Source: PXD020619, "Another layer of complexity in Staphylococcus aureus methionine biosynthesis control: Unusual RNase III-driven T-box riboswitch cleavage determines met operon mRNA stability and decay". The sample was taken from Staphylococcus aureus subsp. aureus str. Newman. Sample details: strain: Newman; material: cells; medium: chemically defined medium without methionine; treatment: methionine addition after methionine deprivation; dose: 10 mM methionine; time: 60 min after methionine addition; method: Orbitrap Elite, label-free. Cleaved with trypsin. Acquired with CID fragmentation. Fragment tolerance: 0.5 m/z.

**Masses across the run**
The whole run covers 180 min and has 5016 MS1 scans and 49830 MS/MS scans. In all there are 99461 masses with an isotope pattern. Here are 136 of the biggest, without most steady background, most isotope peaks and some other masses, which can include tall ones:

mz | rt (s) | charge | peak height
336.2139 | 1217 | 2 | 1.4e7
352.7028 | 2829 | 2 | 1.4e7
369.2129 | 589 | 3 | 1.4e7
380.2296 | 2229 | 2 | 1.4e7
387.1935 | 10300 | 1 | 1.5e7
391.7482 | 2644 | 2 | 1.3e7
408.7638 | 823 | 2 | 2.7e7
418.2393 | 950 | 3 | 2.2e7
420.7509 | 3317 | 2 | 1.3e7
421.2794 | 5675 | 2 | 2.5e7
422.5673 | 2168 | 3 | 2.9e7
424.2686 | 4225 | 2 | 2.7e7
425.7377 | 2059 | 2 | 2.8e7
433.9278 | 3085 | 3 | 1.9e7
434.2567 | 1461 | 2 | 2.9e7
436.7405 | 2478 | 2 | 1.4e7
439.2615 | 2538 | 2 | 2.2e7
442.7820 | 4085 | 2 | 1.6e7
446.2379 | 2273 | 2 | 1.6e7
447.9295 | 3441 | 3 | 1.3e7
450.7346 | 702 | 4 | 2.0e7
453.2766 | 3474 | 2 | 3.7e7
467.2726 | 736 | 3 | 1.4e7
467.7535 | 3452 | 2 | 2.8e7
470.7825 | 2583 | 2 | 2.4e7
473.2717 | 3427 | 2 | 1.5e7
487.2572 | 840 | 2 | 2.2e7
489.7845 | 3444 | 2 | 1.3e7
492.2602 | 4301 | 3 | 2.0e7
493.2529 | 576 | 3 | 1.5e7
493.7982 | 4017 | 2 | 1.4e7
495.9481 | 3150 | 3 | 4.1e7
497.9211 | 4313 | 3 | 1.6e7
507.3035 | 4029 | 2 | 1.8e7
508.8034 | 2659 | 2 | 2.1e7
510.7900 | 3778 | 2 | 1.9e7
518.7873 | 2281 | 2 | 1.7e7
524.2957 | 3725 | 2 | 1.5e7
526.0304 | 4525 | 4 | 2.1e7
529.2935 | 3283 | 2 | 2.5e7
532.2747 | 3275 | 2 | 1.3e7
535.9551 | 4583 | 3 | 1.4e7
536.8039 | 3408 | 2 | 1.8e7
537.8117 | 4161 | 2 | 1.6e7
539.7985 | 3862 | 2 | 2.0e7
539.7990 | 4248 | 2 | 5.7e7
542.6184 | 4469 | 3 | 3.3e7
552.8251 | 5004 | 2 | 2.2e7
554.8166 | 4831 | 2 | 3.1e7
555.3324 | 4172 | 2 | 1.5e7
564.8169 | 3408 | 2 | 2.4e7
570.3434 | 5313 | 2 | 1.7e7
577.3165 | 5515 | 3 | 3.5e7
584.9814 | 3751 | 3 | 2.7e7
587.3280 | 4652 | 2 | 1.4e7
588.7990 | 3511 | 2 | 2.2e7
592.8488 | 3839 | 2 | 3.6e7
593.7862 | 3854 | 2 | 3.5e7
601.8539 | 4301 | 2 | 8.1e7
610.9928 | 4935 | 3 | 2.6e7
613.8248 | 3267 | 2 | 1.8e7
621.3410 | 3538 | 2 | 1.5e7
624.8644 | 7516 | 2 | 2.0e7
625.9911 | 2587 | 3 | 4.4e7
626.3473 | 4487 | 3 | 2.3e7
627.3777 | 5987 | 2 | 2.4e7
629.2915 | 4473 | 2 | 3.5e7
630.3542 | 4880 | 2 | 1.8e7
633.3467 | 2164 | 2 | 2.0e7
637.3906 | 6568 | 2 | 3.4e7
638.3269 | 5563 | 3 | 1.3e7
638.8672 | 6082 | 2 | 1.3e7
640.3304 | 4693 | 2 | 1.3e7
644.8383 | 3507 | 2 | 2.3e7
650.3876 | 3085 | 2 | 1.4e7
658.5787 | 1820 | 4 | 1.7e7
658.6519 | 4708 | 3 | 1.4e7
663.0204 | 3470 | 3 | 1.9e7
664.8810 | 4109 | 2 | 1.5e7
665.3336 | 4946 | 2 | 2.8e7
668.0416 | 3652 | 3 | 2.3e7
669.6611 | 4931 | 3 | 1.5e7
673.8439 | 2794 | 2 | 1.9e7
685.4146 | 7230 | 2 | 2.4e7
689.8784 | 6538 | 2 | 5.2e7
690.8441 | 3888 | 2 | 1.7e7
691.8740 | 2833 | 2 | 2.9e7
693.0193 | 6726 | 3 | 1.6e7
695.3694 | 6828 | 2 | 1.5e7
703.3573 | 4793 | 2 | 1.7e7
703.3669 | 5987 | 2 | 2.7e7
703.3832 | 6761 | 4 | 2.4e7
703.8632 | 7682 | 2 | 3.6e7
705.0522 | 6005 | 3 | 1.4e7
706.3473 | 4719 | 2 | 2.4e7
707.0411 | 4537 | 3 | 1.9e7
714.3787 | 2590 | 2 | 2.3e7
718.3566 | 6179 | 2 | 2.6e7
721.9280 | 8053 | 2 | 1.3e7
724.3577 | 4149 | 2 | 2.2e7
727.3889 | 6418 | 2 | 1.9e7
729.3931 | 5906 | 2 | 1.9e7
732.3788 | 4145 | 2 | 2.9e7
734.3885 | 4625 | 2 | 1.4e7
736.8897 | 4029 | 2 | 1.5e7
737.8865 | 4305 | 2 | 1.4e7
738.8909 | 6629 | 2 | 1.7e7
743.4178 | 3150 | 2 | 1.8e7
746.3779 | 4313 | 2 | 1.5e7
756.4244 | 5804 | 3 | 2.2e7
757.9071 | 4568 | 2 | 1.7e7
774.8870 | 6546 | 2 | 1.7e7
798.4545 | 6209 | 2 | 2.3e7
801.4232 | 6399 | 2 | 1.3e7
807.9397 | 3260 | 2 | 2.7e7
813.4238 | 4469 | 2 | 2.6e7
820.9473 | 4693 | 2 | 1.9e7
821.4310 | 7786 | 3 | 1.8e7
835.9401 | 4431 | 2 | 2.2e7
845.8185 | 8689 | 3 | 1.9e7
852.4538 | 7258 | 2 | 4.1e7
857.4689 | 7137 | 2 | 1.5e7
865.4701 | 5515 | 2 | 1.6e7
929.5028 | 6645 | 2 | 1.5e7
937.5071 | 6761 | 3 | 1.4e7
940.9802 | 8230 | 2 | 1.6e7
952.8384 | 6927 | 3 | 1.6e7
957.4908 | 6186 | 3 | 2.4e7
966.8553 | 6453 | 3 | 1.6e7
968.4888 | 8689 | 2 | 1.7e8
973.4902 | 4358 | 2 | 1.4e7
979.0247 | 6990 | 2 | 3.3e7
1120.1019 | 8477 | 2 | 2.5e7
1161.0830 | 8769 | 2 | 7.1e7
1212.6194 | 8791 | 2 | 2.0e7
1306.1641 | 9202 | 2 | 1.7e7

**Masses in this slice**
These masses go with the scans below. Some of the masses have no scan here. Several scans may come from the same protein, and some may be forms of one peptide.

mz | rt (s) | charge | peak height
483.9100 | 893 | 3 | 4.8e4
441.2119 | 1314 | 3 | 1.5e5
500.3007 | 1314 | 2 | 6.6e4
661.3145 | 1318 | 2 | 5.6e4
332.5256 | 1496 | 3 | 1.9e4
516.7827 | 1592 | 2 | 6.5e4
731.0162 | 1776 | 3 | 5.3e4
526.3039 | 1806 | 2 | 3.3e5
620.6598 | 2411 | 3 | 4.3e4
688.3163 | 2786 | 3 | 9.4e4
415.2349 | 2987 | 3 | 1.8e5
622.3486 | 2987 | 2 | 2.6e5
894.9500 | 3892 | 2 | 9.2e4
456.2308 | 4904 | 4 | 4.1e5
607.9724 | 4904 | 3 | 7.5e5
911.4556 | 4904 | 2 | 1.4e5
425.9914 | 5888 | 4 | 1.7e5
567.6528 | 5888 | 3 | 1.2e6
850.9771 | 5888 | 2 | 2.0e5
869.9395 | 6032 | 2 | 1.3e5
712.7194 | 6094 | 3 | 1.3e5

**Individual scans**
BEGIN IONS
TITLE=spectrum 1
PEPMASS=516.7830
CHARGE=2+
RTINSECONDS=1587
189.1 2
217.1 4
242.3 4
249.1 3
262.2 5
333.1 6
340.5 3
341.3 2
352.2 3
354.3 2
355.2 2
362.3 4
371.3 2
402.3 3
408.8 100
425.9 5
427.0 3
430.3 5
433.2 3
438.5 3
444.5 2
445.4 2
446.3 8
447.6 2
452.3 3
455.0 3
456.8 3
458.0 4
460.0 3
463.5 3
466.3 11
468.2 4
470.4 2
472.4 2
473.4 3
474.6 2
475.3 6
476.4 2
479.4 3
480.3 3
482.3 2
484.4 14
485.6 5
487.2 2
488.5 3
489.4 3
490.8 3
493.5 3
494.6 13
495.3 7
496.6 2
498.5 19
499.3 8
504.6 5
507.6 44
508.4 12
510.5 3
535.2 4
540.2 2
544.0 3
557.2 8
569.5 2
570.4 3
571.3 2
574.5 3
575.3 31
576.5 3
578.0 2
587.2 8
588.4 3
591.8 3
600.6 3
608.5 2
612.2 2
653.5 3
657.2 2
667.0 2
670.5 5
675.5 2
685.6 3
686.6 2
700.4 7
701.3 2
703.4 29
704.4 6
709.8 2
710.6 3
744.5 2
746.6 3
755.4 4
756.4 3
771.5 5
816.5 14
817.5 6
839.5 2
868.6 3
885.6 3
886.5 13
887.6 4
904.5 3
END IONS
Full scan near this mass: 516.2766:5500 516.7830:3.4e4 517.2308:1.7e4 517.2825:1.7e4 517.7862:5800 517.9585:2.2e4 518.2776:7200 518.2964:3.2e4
Annotated peaks: 262.2 (y2), 333.1 (y3), 446.3 (y4), 575.3 (y5), 703.4 (y6), 816.5 (y7), 408.8 (y7 2+), 466.3 (y8 2+), 217.1 (b2), 700.4 (b6), 771.5 (b7), 886.5 (b8), 557.2 (y5-H2O), 189.1 (a2), 507.6 (prec-H2O 2+), 576.5 (y5 13C), 701.3 (b6 13C), 704.4 (y6 13C), 817.5 (y7 13C), 887.6 (b8 13C)
Best match: TDIKEIADK (prob. 99%)
Source protein: ATP-dependent 6-phosphofructokinase (pfkA, A6QHN3)

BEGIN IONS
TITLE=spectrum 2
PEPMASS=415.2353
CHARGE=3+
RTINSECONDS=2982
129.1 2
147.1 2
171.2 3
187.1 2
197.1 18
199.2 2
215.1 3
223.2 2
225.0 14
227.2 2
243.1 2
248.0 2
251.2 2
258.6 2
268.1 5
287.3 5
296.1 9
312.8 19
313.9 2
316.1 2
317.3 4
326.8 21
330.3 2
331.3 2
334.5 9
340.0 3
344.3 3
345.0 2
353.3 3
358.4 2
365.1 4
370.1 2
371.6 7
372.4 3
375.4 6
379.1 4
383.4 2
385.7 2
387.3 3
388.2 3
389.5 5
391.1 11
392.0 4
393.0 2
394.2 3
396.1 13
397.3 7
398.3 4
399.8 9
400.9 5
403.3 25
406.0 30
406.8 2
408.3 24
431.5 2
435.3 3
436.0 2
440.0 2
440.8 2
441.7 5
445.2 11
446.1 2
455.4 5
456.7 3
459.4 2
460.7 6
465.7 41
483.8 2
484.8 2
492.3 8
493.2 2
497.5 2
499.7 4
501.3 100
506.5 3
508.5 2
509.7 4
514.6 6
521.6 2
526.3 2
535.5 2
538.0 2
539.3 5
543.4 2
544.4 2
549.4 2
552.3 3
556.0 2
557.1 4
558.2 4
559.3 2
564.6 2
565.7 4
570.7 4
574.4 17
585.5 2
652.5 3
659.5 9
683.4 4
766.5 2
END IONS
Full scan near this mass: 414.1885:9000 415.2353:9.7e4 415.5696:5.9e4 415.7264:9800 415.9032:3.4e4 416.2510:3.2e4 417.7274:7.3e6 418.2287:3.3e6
Annotated peaks: 317.3 (y3), 445.2 (y4), 574.4 (y5), 408.3 (y7 2+), 465.7 (y8 2+), 501.3 (y9 2+), 225.0 (b2-H2O), 296.1 (b3-H2O), 326.8 (b6-H2O 2+), 446.1 (y4 13C)
Best match: EIADKIEQGIK (prob. 99%)
Source protein: ATP-dependent 6-phosphofructokinase (pfkA, A6QHN3)

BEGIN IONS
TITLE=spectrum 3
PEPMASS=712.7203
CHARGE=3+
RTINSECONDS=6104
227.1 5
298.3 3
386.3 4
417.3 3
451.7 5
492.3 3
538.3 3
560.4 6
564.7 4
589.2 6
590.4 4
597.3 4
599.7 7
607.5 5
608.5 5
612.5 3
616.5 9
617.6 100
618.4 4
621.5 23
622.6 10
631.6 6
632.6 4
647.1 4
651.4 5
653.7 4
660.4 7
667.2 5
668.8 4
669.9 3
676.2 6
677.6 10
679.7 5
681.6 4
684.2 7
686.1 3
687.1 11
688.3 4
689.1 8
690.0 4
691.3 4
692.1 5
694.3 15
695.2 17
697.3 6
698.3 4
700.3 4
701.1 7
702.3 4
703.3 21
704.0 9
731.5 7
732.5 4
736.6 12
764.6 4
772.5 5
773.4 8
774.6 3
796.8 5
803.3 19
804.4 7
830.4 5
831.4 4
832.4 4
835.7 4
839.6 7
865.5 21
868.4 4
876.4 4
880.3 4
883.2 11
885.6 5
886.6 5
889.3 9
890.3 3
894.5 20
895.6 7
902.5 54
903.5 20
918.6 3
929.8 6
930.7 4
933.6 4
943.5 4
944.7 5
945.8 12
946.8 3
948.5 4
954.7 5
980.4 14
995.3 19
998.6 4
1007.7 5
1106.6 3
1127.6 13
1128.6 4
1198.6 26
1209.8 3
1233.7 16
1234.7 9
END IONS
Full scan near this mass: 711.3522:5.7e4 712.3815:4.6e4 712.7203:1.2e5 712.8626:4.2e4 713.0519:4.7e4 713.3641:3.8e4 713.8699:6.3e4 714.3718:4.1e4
Annotated peaks: 616.5 (y6), 894.5 (y8), 1233.7 (y11), 617.6 (y11 2+), 933.6 (y16 2+), 417.3 (b3), 803.3 (b6), 902.5 (b7), 621.5 (b10 2+), 703.3 (b11 2+), 889.3 (b15 2+), 945.8 (b16 2+), 995.3 (b17 2+), 804.4 (b6 13C), 895.6 (y8 13C), 903.5 (b7 13C), 1234.7 (y11 13C)
Best match: RLFEQEVPEIYDGTVIVK as its M+1 isotope (prob. 90%)
Source protein: Transcription termination/antitermination protein NusA (nusA, A0A0H3K8E2)

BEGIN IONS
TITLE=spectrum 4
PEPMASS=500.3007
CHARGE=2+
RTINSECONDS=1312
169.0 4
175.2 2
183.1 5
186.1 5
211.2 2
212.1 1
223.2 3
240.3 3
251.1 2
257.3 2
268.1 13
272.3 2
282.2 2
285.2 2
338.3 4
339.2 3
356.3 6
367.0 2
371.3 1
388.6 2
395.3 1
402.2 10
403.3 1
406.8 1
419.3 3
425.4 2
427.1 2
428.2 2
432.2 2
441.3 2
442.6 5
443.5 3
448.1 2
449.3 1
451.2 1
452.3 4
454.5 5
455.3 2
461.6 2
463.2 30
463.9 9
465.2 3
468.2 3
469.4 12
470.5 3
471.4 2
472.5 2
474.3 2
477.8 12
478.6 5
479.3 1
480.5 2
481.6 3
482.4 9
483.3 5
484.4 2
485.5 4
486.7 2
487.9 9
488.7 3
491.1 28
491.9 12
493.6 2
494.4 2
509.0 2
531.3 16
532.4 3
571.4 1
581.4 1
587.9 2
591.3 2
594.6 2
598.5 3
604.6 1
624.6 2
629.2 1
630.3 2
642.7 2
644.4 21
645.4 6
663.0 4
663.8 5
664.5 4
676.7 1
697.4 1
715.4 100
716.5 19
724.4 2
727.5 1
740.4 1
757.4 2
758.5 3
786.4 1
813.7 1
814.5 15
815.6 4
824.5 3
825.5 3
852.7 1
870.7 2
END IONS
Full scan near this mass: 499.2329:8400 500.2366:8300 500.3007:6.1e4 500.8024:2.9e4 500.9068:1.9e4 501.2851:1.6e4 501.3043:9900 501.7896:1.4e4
Annotated peaks: 175.2 (y1), 402.2 (y3), 531.3 (y4), 644.4 (y5), 715.4 (y6), 814.5 (y7), 186.1 (b1), 356.3 (b3), 469.4 (b4), 598.5 (b5), 825.5 (b7), 268.1 (b2-NH3), 338.3 (b3-H2O), 452.3 (b4-NH3), 491.1 (prec-H2O 2+), 403.3 (y3 13C), 470.5 (b4 13C), 532.4 (y4 13C), 645.4 (y5 13C), 716.5 (y6 13C), 815.6 (y7 13C)
Best match: (cam)-KVAIENLR (prob. 75%); alternatively K(cam)VAIENLR (prob. 15%)
Source protein: ATP-dependent 6-phosphofructokinase (pfkA, A6QHN3)

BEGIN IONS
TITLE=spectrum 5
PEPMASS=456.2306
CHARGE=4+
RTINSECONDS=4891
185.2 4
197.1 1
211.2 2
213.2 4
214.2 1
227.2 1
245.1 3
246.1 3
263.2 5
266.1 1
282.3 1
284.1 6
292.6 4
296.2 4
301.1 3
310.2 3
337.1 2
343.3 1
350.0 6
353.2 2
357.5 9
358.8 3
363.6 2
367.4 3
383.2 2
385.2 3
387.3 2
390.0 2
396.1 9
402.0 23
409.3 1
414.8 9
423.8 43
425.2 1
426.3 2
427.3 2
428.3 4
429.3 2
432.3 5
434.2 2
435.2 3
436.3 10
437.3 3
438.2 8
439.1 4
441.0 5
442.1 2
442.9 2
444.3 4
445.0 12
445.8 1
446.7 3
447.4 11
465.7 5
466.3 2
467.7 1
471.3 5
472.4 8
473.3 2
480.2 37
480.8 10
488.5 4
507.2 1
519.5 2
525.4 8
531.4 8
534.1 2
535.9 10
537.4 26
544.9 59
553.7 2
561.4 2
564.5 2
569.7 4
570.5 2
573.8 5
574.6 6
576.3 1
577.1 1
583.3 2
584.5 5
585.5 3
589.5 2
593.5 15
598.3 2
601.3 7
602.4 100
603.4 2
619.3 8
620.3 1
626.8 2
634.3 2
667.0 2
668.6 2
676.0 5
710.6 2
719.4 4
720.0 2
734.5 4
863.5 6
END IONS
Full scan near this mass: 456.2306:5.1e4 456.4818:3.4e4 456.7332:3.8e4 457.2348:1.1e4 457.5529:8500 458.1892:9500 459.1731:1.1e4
Annotated peaks: 544.9 (y9 2+), 602.4 (y10 2+), 402.0 (y10 3+), 537.4 (y14 3+), 213.2 (b2), 385.2 (b4), 619.3 (b6), 863.5 (b8), 535.9 (y9-H2O 2+), 593.5 (y10-H2O 2+), 445.0 (y11-H2O 3+), 480.2 (y8 2+ or y12 3+), 620.3 (b6 13C)
Best match: IVATSFDEIFDGKDHK (prob. 99%)
Source protein: ATP-dependent 6-phosphofructokinase (pfkA, A6QHN3)

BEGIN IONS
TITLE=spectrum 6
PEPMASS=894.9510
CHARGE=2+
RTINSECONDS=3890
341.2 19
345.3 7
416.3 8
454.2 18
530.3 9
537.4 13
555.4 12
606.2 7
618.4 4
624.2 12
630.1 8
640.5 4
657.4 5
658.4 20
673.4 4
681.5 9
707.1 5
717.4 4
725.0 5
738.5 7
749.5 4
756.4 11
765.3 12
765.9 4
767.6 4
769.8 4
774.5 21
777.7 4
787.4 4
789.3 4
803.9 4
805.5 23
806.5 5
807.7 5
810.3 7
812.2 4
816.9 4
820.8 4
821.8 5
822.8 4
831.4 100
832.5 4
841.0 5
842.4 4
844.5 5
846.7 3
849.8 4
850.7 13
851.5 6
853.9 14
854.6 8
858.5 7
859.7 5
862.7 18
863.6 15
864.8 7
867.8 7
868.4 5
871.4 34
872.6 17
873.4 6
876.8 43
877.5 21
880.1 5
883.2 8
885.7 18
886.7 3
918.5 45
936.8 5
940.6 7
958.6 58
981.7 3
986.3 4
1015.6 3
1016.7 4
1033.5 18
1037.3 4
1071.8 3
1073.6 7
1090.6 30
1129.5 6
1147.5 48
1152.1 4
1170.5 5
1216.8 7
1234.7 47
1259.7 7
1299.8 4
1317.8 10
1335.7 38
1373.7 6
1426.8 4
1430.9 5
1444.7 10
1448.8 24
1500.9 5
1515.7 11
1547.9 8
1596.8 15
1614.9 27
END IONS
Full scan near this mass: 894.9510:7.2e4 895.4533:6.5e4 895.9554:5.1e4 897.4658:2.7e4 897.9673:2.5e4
Annotated peaks: 345.3 (y3), 416.3 (y4), 530.3 (y5), 831.4 (y8), 918.5 (y9), 1033.5 (y10), 1090.6 (y11), 1147.5 (y12), 1234.7 (y13), 1335.7 (y14), 1448.8 (y15), 725.0 (y15 2+), 1547.9 (y16), 774.5 (y16 2+), 341.2 (b3), 454.2 (b4), 555.4 (b5), 756.4 (b8), 871.4 (b9), 958.6 (b10), 1259.7 (b13), 1373.7 (b14), 1444.7 (b15), 1515.7 (b16), 1614.9 (b17), 717.4 (y7-NH3), 1015.6 (y10-H2O), 1073.6 (y11-NH3), 537.4 (b5-H2O), 681.5 (b7-H2O), 738.5 (b8-H2O), 940.6 (b10-H2O), 1426.8 (b15-H2O), 1596.8 (b17-H2O), 832.5 (y8 13C)
Best match: (cam)-IAVLTSGGDSPGM(ox)NAAVR (prob. 55%); alternatively (cam)-IAVLTSGGDSP(ox)GMNAAVR (prob. 35%); alternatively anything else (prob. 10%)
Source protein: ATP-dependent 6-phosphofructokinase (pfkA, A6QHN3)

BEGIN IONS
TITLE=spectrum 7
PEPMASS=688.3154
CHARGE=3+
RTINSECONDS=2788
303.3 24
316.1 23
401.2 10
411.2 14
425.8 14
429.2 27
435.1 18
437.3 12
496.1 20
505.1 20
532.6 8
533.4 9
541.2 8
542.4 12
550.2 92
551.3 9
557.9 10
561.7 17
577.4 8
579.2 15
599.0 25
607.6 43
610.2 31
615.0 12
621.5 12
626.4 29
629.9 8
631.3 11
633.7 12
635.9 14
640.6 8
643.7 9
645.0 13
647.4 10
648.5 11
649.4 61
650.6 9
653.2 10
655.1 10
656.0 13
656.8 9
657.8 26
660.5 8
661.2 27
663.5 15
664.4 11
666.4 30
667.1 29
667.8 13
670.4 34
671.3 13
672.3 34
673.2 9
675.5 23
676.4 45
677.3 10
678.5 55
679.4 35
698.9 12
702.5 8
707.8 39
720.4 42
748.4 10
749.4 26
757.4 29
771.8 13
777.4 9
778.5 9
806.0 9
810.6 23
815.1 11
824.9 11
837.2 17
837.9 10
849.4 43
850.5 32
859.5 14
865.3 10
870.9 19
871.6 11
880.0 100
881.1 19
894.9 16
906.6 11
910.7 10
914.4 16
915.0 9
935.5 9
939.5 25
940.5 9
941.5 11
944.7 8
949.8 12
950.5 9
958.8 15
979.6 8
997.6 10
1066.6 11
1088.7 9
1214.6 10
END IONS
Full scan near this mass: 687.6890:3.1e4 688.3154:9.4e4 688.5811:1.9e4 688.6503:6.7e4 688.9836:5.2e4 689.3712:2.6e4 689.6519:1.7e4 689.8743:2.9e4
Annotated peaks: 435.1 (y3), 550.2 (y4), 678.5 (y5), 749.4 (y6), 997.6 (y8), 579.2 (y9 2+), 1214.6 (y10), 672.3 (y11 2+), 707.8 (y12 2+), 437.3 (b4), 649.4 (b6), 720.4 (b7), 849.4 (b8), 906.6 (b9), 1066.6 (b10), 657.8 (b12 2+), 815.1 (b15 2+), 894.9 (b16 2+), 607.6 (b11 2+ or y10 2+), 757.4 (y13 2+ or b14 2+), 551.3 (y4 13C)
Best match: HSIVLVAEGC(cam)M(ox)TAQDC(cam)QK (prob. 99%)
Source protein: ATP-dependent 6-phosphofructokinase (pfkA, A6QHN3)

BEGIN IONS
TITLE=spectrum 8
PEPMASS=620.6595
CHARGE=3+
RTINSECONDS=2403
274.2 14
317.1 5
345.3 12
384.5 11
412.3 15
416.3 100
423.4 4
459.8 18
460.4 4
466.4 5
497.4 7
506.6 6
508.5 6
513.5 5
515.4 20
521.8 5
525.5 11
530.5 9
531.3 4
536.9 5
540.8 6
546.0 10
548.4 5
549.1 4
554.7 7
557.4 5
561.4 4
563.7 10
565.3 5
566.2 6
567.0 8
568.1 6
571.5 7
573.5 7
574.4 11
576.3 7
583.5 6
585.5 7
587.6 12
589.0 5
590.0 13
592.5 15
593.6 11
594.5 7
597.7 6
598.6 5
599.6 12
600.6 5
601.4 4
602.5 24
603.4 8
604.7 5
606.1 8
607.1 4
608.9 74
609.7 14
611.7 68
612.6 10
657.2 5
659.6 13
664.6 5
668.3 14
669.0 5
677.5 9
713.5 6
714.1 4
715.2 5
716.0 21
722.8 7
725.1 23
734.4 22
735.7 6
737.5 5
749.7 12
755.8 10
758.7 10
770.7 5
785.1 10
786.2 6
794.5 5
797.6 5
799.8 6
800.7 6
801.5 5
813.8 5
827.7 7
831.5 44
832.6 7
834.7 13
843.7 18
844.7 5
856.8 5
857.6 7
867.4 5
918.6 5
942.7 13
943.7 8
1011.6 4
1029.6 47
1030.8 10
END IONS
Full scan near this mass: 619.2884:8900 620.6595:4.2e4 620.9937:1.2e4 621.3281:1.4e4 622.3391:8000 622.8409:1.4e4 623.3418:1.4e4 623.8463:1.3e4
Annotated peaks: 274.2 (y2), 345.3 (y3), 416.3 (y4), 530.5 (y5), 677.5 (y6), 734.4 (y7), 831.5 (y8), 459.8 (y9 2+), 546.0 (y11 2+), 574.4 (y12 2+), 668.3 (y14 2+), 725.1 (y15 2+), 412.3 (b4), 525.5 (b5), 713.5 (b7), 942.7 (b10), 1029.6 (b11), 515.4 (b11 2+), 592.5 (b13 2+), 758.7 (b16 2+), 843.7 (b18 2+), 608.9 (y13-H2O 2+), 716.0 (y15-H2O 2+), 785.1 (b17-H2O 2+), 834.7 (b18-H2O 2+), 832.6 (y8 13C), 943.7 (b10 13C), 1030.8 (b11 13C)
Best match: KIAVLTSGGDSPGM(ox)NAAVR (prob. 99%)
Source protein: ATP-dependent 6-phosphofructokinase (pfkA, A6QHN3)

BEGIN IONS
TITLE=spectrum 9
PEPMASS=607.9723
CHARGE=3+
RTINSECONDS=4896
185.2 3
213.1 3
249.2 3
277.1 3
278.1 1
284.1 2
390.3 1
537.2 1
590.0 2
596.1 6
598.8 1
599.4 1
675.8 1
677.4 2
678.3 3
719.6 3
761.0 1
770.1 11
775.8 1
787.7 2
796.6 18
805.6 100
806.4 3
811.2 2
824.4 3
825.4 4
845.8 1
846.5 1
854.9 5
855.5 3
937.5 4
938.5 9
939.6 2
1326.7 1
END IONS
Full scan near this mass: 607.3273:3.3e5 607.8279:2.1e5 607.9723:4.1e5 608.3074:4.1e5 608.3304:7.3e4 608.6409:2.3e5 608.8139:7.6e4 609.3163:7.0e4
Annotated peaks: 719.6 (y12 2+), 805.6 (y14 2+), 854.9 (y15 2+), 213.1 (b2), 796.6 (y14-H2O 2+), 185.2 (a2), 770.1 (y13 2+ or b14 2+)
Best match: IVATSFDEIFDGKDHK (prob. 90%)
Source protein: ATP-dependent 6-phosphofructokinase (pfkA, A6QHN3)

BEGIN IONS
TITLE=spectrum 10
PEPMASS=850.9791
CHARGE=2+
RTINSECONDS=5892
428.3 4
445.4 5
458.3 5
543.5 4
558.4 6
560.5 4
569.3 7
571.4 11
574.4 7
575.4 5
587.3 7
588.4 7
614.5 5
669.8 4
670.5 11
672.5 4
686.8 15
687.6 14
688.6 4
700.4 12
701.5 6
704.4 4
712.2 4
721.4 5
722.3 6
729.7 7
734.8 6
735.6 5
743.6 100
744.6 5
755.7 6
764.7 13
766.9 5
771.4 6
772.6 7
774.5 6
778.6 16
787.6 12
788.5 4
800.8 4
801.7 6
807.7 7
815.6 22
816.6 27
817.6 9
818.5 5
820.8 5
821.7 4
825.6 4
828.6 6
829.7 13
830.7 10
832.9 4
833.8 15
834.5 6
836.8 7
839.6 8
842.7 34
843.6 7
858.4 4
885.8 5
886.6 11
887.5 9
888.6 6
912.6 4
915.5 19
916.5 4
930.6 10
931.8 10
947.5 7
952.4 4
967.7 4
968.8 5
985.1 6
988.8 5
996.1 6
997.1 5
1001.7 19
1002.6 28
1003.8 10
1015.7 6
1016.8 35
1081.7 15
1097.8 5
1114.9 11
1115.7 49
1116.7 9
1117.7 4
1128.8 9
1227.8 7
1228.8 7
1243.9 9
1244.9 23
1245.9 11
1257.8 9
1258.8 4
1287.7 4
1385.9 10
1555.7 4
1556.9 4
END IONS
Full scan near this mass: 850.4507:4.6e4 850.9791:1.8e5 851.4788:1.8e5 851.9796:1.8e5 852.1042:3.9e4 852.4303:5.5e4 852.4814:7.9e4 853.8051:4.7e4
Relative to scan 1, this peptide measures about 668.39 Da heavier. Shared peaks include scan 1's b6 and b8. Moved by the same mass: that scan's y2 to 930.6 (y8 here), y3 to 1001.7 (y9 here), y4 to 1114.9 (y10 here), y5 to 1243.9 (y11 here).
Annotated peaks: 445.4 (y4), 574.4 (y5), 687.6 (y6), 815.6 (y7), 930.6 (y8), 1001.7 (y9), 1114.9 (y10), 1243.9 (y11), 686.8 (y12 2+), 587.3 (b5), 700.4 (b6), 886.6 (b8), 670.5 (y6-NH3), 912.6 (y8-H2O), 569.3 (b5-H2O), 672.5 (a6), 1228.8 (a11), 688.6 (y6 13C), 701.5 (b6 13C)
Best match: TDIKEIADKIEQGIK (prob. 99%)
Source protein: ATP-dependent 6-phosphofructokinase (pfkA, A6QHN3)

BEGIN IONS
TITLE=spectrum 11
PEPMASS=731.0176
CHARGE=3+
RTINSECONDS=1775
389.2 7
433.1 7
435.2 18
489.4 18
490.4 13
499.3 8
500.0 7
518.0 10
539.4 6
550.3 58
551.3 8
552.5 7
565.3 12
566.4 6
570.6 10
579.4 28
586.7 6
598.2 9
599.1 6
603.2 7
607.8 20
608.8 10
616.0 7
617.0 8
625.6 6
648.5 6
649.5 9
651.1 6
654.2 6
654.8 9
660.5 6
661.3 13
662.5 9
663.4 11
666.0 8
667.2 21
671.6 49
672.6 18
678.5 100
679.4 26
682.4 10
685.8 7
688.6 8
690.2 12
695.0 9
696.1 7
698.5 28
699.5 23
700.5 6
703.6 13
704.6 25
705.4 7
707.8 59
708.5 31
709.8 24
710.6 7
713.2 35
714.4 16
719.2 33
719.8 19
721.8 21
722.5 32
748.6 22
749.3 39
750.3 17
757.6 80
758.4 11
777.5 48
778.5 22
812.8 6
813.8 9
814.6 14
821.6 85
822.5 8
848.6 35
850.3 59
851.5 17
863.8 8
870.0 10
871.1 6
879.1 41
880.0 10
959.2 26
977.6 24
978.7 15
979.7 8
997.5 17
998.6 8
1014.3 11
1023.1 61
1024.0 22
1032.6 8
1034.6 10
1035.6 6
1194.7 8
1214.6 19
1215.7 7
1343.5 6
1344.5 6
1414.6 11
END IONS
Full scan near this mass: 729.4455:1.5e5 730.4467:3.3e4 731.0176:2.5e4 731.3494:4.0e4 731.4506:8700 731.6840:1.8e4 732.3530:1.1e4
Relative to scan 7, the neutral mass is about 128.11 Da heavier. The peaks in common include scan 7's y3, y4, y6, y8, y9 2+, y10 and y12 2+. Moved by the same mass: that scan's b4 to 565.3 (b5 here), b6 to 777.5 (b7 here), b7 to 848.6 (b8 here), b8 to 977.6 (b9 here), b9 to 1034.6 (b10 here).
Annotated peaks: 435.2 (y3), 550.3 (y4), 749.3 (y6), 850.3 (y7), 997.5 (y8), 579.4 (y9 2+), 1214.6 (y10), 607.8 (y10 2+), 1343.5 (y11), 1414.6 (y12), 707.8 (y12 2+), 813.8 (y14 2+), 688.6 (y18 3+), 565.3 (b5), 678.5 (b6), 777.5 (b7), 389.2 (b7 2+), 848.6 (b8), 977.6 (b9), 489.4 (b9 2+), 1034.6 (b10), 518.0 (b10 2+), 1194.7 (b11), 598.2 (b11 2+), 671.6 (b12 2+), 721.8 (b13 2+), 821.6 (b15 2+), 879.1 (b16 2+), 959.2 (b17 2+), 1023.1 (b18 2+), 660.5 (b6-H2O), 870.0 (b16-H2O 2+), 661.3 (b6-NH3 or y5-NH3), 757.6 (b14 2+ or y13 2+), 551.3 (y4 13C), 566.4 (b5 13C), 679.4 (b6 13C), 750.3 (y6 13C), 778.5 (b7 13C), 851.5 (y7 13C), 978.7 (b9 13C), 998.6 (y8 13C), 1035.6 (b10 13C), 1215.7 (y10 13C), 1344.5 (y11 13C)
Best match: KHSIVLVAEGC(cam)M(ox)TAQDC(cam)QK (prob. 99%)
Source protein: ATP-dependent 6-phosphofructokinase (pfkA, A6QHN3)

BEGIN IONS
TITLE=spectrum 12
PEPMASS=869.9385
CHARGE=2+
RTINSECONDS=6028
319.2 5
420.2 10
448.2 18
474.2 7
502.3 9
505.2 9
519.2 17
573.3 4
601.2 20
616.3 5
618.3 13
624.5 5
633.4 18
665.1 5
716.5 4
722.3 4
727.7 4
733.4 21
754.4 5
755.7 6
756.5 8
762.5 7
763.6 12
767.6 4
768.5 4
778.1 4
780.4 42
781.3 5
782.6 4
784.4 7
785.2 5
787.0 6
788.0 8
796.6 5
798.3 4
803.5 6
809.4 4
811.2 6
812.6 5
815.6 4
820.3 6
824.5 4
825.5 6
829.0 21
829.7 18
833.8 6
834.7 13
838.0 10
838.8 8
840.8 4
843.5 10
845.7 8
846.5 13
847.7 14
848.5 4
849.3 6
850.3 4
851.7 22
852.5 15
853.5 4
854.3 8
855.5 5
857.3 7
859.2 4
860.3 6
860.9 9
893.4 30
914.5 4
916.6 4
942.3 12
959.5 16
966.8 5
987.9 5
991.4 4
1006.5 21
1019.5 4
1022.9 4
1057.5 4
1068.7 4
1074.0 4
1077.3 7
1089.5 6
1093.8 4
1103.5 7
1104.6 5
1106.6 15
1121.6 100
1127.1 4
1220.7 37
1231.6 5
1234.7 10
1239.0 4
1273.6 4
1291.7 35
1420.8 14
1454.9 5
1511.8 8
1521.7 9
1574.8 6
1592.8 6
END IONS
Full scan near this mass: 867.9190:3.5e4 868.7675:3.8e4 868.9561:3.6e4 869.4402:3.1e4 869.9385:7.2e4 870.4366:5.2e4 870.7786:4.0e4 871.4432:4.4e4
Annotated peaks: 319.2 (y3), 505.2 (y5), 633.4 (y6), 780.4 (y7), 893.4 (y8), 1006.5 (y9), 1121.6 (y10), 1220.7 (y11), 1291.7 (y12), 1454.9 (y13), 1511.8 (y14), 756.5 (y14 2+), 519.2 (b5), 618.3 (b6), 733.4 (b7), 846.5 (b8), 959.5 (b9), 1106.6 (b10), 1234.7 (b11), 1420.8 (b13), 1521.7 (b14), 1592.8 (b15), 616.3 (y6-NH3), 1103.5 (y10-H2O), 1574.8 (b15-H2O), 420.2 (a4), 448.2 (y4 or b4), 860.9 (prec-H2O 2+), 781.3 (y7 13C)
Best match: (cam)-LGGYAVDLLM(ox)QGETAK (prob. 85%); alternatively anything else (prob. 15%)
Source protein: ATP-dependent 6-phosphofructokinase (pfkA, A6QHN3)

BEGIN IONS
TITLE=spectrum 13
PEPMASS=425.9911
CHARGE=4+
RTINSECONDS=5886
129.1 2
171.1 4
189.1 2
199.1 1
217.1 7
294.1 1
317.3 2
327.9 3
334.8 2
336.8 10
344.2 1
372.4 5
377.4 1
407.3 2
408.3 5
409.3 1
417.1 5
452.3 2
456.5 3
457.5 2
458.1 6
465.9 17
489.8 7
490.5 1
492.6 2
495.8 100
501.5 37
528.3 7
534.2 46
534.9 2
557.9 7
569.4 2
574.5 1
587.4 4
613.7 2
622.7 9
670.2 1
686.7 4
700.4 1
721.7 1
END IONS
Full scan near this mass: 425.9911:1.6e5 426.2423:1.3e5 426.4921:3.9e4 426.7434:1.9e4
Compared with scan 2, this peptide measures about 457.25 Da heavier. The peaks in common include that scan's y7 2+, y8 2+ and y9 2+.
Annotated peaks: 408.3 (y7 2+), 465.9 (y8 2+), 501.5 (y9 2+), 557.9 (y10 2+), 372.4 (y10 3+), 622.7 (y11 2+), 686.7 (y12 2+), 495.8 (y13 3+), 534.2 (y14 3+), 217.1 (b2), 587.4 (b5), 569.4 (b5-H2O), 189.1 (a2)
Best match: TDIKEIADKIEQGIK (prob. 99%)
Source protein: ATP-dependent 6-phosphofructokinase (pfkA, A6QHN3)

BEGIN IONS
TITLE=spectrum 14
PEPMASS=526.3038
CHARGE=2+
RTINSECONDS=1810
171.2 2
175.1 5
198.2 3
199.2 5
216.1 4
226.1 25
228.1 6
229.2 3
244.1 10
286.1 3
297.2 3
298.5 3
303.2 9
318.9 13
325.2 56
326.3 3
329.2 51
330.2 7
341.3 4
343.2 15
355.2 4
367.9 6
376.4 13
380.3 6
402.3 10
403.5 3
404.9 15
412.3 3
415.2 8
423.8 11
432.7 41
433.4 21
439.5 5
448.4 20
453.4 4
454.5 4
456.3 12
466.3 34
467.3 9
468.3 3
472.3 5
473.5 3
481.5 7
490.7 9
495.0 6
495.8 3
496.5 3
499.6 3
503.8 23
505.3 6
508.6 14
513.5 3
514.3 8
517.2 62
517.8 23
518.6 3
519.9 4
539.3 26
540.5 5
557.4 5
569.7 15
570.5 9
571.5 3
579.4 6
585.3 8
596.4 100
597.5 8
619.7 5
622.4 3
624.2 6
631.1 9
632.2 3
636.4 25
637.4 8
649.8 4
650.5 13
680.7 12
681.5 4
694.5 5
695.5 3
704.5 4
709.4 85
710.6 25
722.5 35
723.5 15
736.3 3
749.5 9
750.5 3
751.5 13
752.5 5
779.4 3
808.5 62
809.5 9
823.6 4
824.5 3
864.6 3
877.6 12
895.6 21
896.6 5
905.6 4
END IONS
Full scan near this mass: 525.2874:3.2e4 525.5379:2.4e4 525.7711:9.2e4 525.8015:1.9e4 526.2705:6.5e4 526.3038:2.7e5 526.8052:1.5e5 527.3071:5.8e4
Annotated peaks: 175.1 (y1), 303.2 (y2), 402.3 (y3), 539.3 (y4), 596.4 (y5), 709.4 (y6), 808.5 (y7), 404.9 (y7 2+), 895.6 (y8), 448.4 (y8 2+), 244.1 (b2), 343.2 (b3), 456.3 (b4), 513.5 (b5), 650.5 (b6), 749.5 (b7), 877.6 (b8), 226.1 (b2-H2O), 325.2 (b3-H2O), 216.1 (a2), 517.2 (prec-H2O 2+), 403.5 (y3 13C), 540.5 (y4 13C), 597.5 (y5 13C), 710.6 (y6 13C), 750.5 (b7 13C), 809.5 (y7 13C), 896.6 (y8 13C)
Best match: (cam)-VSVLGHVQR (prob. 70%); alternatively anything else (prob. 30%)
Source protein: ATP-dependent 6-phosphofructokinase (pfkA, A6QHN3), if the peptide is right

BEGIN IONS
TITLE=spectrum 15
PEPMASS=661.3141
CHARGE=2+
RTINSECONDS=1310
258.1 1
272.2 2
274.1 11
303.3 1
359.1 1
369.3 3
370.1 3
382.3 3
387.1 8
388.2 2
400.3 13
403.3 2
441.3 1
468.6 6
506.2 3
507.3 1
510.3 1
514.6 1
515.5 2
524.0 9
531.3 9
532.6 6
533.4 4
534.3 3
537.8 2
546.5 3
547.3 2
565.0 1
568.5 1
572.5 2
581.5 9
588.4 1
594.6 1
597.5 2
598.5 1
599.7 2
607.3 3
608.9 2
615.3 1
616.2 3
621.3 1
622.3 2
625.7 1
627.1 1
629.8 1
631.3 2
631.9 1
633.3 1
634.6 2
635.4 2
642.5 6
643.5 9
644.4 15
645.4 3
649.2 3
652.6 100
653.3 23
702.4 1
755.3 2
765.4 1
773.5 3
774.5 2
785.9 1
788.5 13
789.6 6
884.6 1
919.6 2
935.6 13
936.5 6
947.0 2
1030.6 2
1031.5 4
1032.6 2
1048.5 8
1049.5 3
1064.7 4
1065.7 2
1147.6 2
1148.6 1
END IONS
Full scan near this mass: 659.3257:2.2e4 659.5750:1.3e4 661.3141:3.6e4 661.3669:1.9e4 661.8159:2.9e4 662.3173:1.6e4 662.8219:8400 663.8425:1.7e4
Annotated peaks: 274.1 (y2), 403.3 (y3), 531.3 (y4), 788.5 (y6), 935.6 (y7), 468.6 (y7 2+), 1064.7 (y8), 581.5 (y9 2+), 387.1 (b3), 1048.5 (b8), 1147.6 (b9), 642.5 (y5-H2O), 524.0 (y8-H2O 2+), 369.3 (b3-H2O), 370.1 (b3-NH3), 644.4 (b5-H2O), 773.5 (b6-H2O), 1031.5 (b8-NH3), 506.2 (a4), 652.6 (prec-H2O 2+), 388.2 (b3 13C), 789.6 (y6 13C), 936.5 (y7 13C), 1032.6 (b8-NH3 13C), 1049.5 (b8 13C), 1065.7 (y8 13C), 1148.6 (b9 13C)
Best match: C(cam)PEFKEQEVR (prob. 99%)
Source protein: ATP-dependent 6-phosphofructokinase (pfkA, A6QHN3)

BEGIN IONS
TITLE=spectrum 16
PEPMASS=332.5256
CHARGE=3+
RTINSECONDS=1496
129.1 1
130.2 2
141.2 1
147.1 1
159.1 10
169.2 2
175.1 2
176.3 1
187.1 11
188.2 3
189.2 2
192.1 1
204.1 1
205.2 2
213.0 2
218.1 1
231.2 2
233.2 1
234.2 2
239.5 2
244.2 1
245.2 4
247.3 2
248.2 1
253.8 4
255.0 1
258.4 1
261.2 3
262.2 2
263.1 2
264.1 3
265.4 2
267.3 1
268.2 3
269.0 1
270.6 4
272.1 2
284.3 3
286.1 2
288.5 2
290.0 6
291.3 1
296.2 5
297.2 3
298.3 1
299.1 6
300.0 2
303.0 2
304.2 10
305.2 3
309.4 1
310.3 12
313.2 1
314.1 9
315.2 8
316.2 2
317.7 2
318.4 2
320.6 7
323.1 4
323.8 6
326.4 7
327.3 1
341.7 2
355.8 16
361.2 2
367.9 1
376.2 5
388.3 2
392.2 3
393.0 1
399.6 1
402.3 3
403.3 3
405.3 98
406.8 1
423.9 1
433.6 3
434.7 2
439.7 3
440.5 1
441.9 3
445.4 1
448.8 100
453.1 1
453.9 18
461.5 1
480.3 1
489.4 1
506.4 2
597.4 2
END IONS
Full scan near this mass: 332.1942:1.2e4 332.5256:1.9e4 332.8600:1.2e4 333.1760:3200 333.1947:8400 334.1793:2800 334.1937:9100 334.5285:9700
Annotated peaks: 304.2 (y2), 355.8 (y6 2+), 405.3 (y7 2+), 448.8 (y8 2+), 187.1 (b2), 159.1 (a2)
Best match: VSVLGHVQ(deam)R (prob. 98%)
Source protein: ATP-dependent 6-phosphofructokinase (pfkA, A6QHN3)

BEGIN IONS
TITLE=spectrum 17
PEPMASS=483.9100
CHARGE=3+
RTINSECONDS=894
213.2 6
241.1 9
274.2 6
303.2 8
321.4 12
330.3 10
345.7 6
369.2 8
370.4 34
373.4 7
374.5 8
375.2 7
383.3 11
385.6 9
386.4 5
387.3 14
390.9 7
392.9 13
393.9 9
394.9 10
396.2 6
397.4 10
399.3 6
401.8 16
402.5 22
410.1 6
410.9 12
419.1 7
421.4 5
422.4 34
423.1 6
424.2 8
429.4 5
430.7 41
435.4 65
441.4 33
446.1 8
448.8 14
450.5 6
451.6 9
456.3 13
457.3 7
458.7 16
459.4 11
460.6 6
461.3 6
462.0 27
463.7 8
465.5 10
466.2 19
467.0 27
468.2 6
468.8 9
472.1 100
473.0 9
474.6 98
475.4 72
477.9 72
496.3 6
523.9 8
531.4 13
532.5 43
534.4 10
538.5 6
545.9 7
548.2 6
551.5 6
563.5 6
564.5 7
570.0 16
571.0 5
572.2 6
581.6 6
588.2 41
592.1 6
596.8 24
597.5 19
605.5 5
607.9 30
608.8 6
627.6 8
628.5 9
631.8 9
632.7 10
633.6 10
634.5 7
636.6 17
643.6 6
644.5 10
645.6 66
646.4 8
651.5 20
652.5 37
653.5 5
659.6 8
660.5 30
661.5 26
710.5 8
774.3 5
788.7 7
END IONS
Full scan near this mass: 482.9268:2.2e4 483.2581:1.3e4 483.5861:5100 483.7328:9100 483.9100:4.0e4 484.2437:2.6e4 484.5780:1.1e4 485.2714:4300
Compared with scan 15, the neutral mass is about 128.09 Da heavier. Shifted by that mass, divided by the ion's charge: scan 15's y2 to 402.5 (y3 here), y3 to 531.4 (y4 here), y7 2+ to 532.5 (y8 2+ here), y9 2+ to 645.6 (y10 2+ here).
Annotated peaks: 303.2 (y2), 402.5 (y3), 531.4 (y4), 330.3 (y5 2+), 394.9 (y6 2+), 532.5 (y8 2+), 596.8 (y9 2+), 645.6 (y10 2+), 430.7 (y10 3+), 652.5 (b10 2+), 435.4 (b10 3+), 387.3 (b3 or b6-H2O 2+), 477.9 (prec-H2O 3+)
Best match: C(cam)PEFKEQEVRK (prob. 99%)
Source protein: ATP-dependent 6-phosphofructokinase (pfkA, A6QHN3)

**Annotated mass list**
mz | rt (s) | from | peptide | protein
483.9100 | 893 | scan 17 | C(cam)PEFKEQEVRK | pfkA
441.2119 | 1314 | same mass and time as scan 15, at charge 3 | C(cam)PEFKEQEVR | pfkA
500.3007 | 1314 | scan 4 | (cam)-KVAIENLR (site uncertain) | pfkA
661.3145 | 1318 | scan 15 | C(cam)PEFKEQEVR | pfkA
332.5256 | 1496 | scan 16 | VSVLGHVQ(deam)R | pfkA
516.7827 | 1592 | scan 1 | TDIKEIADK | pfkA
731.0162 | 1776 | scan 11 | KHSIVLVAEGC(cam)M(ox)TAQDC(cam)QK | pfkA
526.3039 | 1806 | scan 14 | (cam)-VSVLGHVQR (uncertain) | pfkA, if the peptide is right
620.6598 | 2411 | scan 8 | KIAVLTSGGDSPGM(ox)NAAVR | pfkA
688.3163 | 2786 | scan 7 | HSIVLVAEGC(cam)M(ox)TAQDC(cam)QK | pfkA
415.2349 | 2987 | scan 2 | EIADKIEQGIK | pfkA
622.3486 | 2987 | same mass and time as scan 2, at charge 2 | EIADKIEQGIK | pfkA
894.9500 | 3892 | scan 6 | (cam)-IAVLTSGGDSPGM(ox)NAAVR (site uncertain) | pfkA
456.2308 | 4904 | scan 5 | IVATSFDEIFDGKDHK | pfkA
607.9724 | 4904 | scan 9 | IVATSFDEIFDGKDHK | pfkA
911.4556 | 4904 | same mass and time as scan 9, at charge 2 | IVATSFDEIFDGKDHK | pfkA
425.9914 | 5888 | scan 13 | TDIKEIADKIEQGIK | pfkA
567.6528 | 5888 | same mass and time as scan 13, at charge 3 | TDIKEIADKIEQGIK | pfkA
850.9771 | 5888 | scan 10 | TDIKEIADKIEQGIK | pfkA
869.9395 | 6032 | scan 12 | (cam)-LGGYAVDLLM(ox)QGETAK | pfkA
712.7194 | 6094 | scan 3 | RLFEQEVPEIYDGTVIVK as its M+1 isotope | nusA

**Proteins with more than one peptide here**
- Scans 1, 2, 4, 5, 6, 7, 8, 9, 10, 11, 12, 13, 15, 16 and 17: 13 peptides of ATP-dependent 6-phosphofructokinase (pfkA, A6QHN3). These scans cover residues 3-21, 73-90, 198-212, 216-234, 246-254, 269-284 and 293-308 of its 322 residues. Scan 14 may belong here too.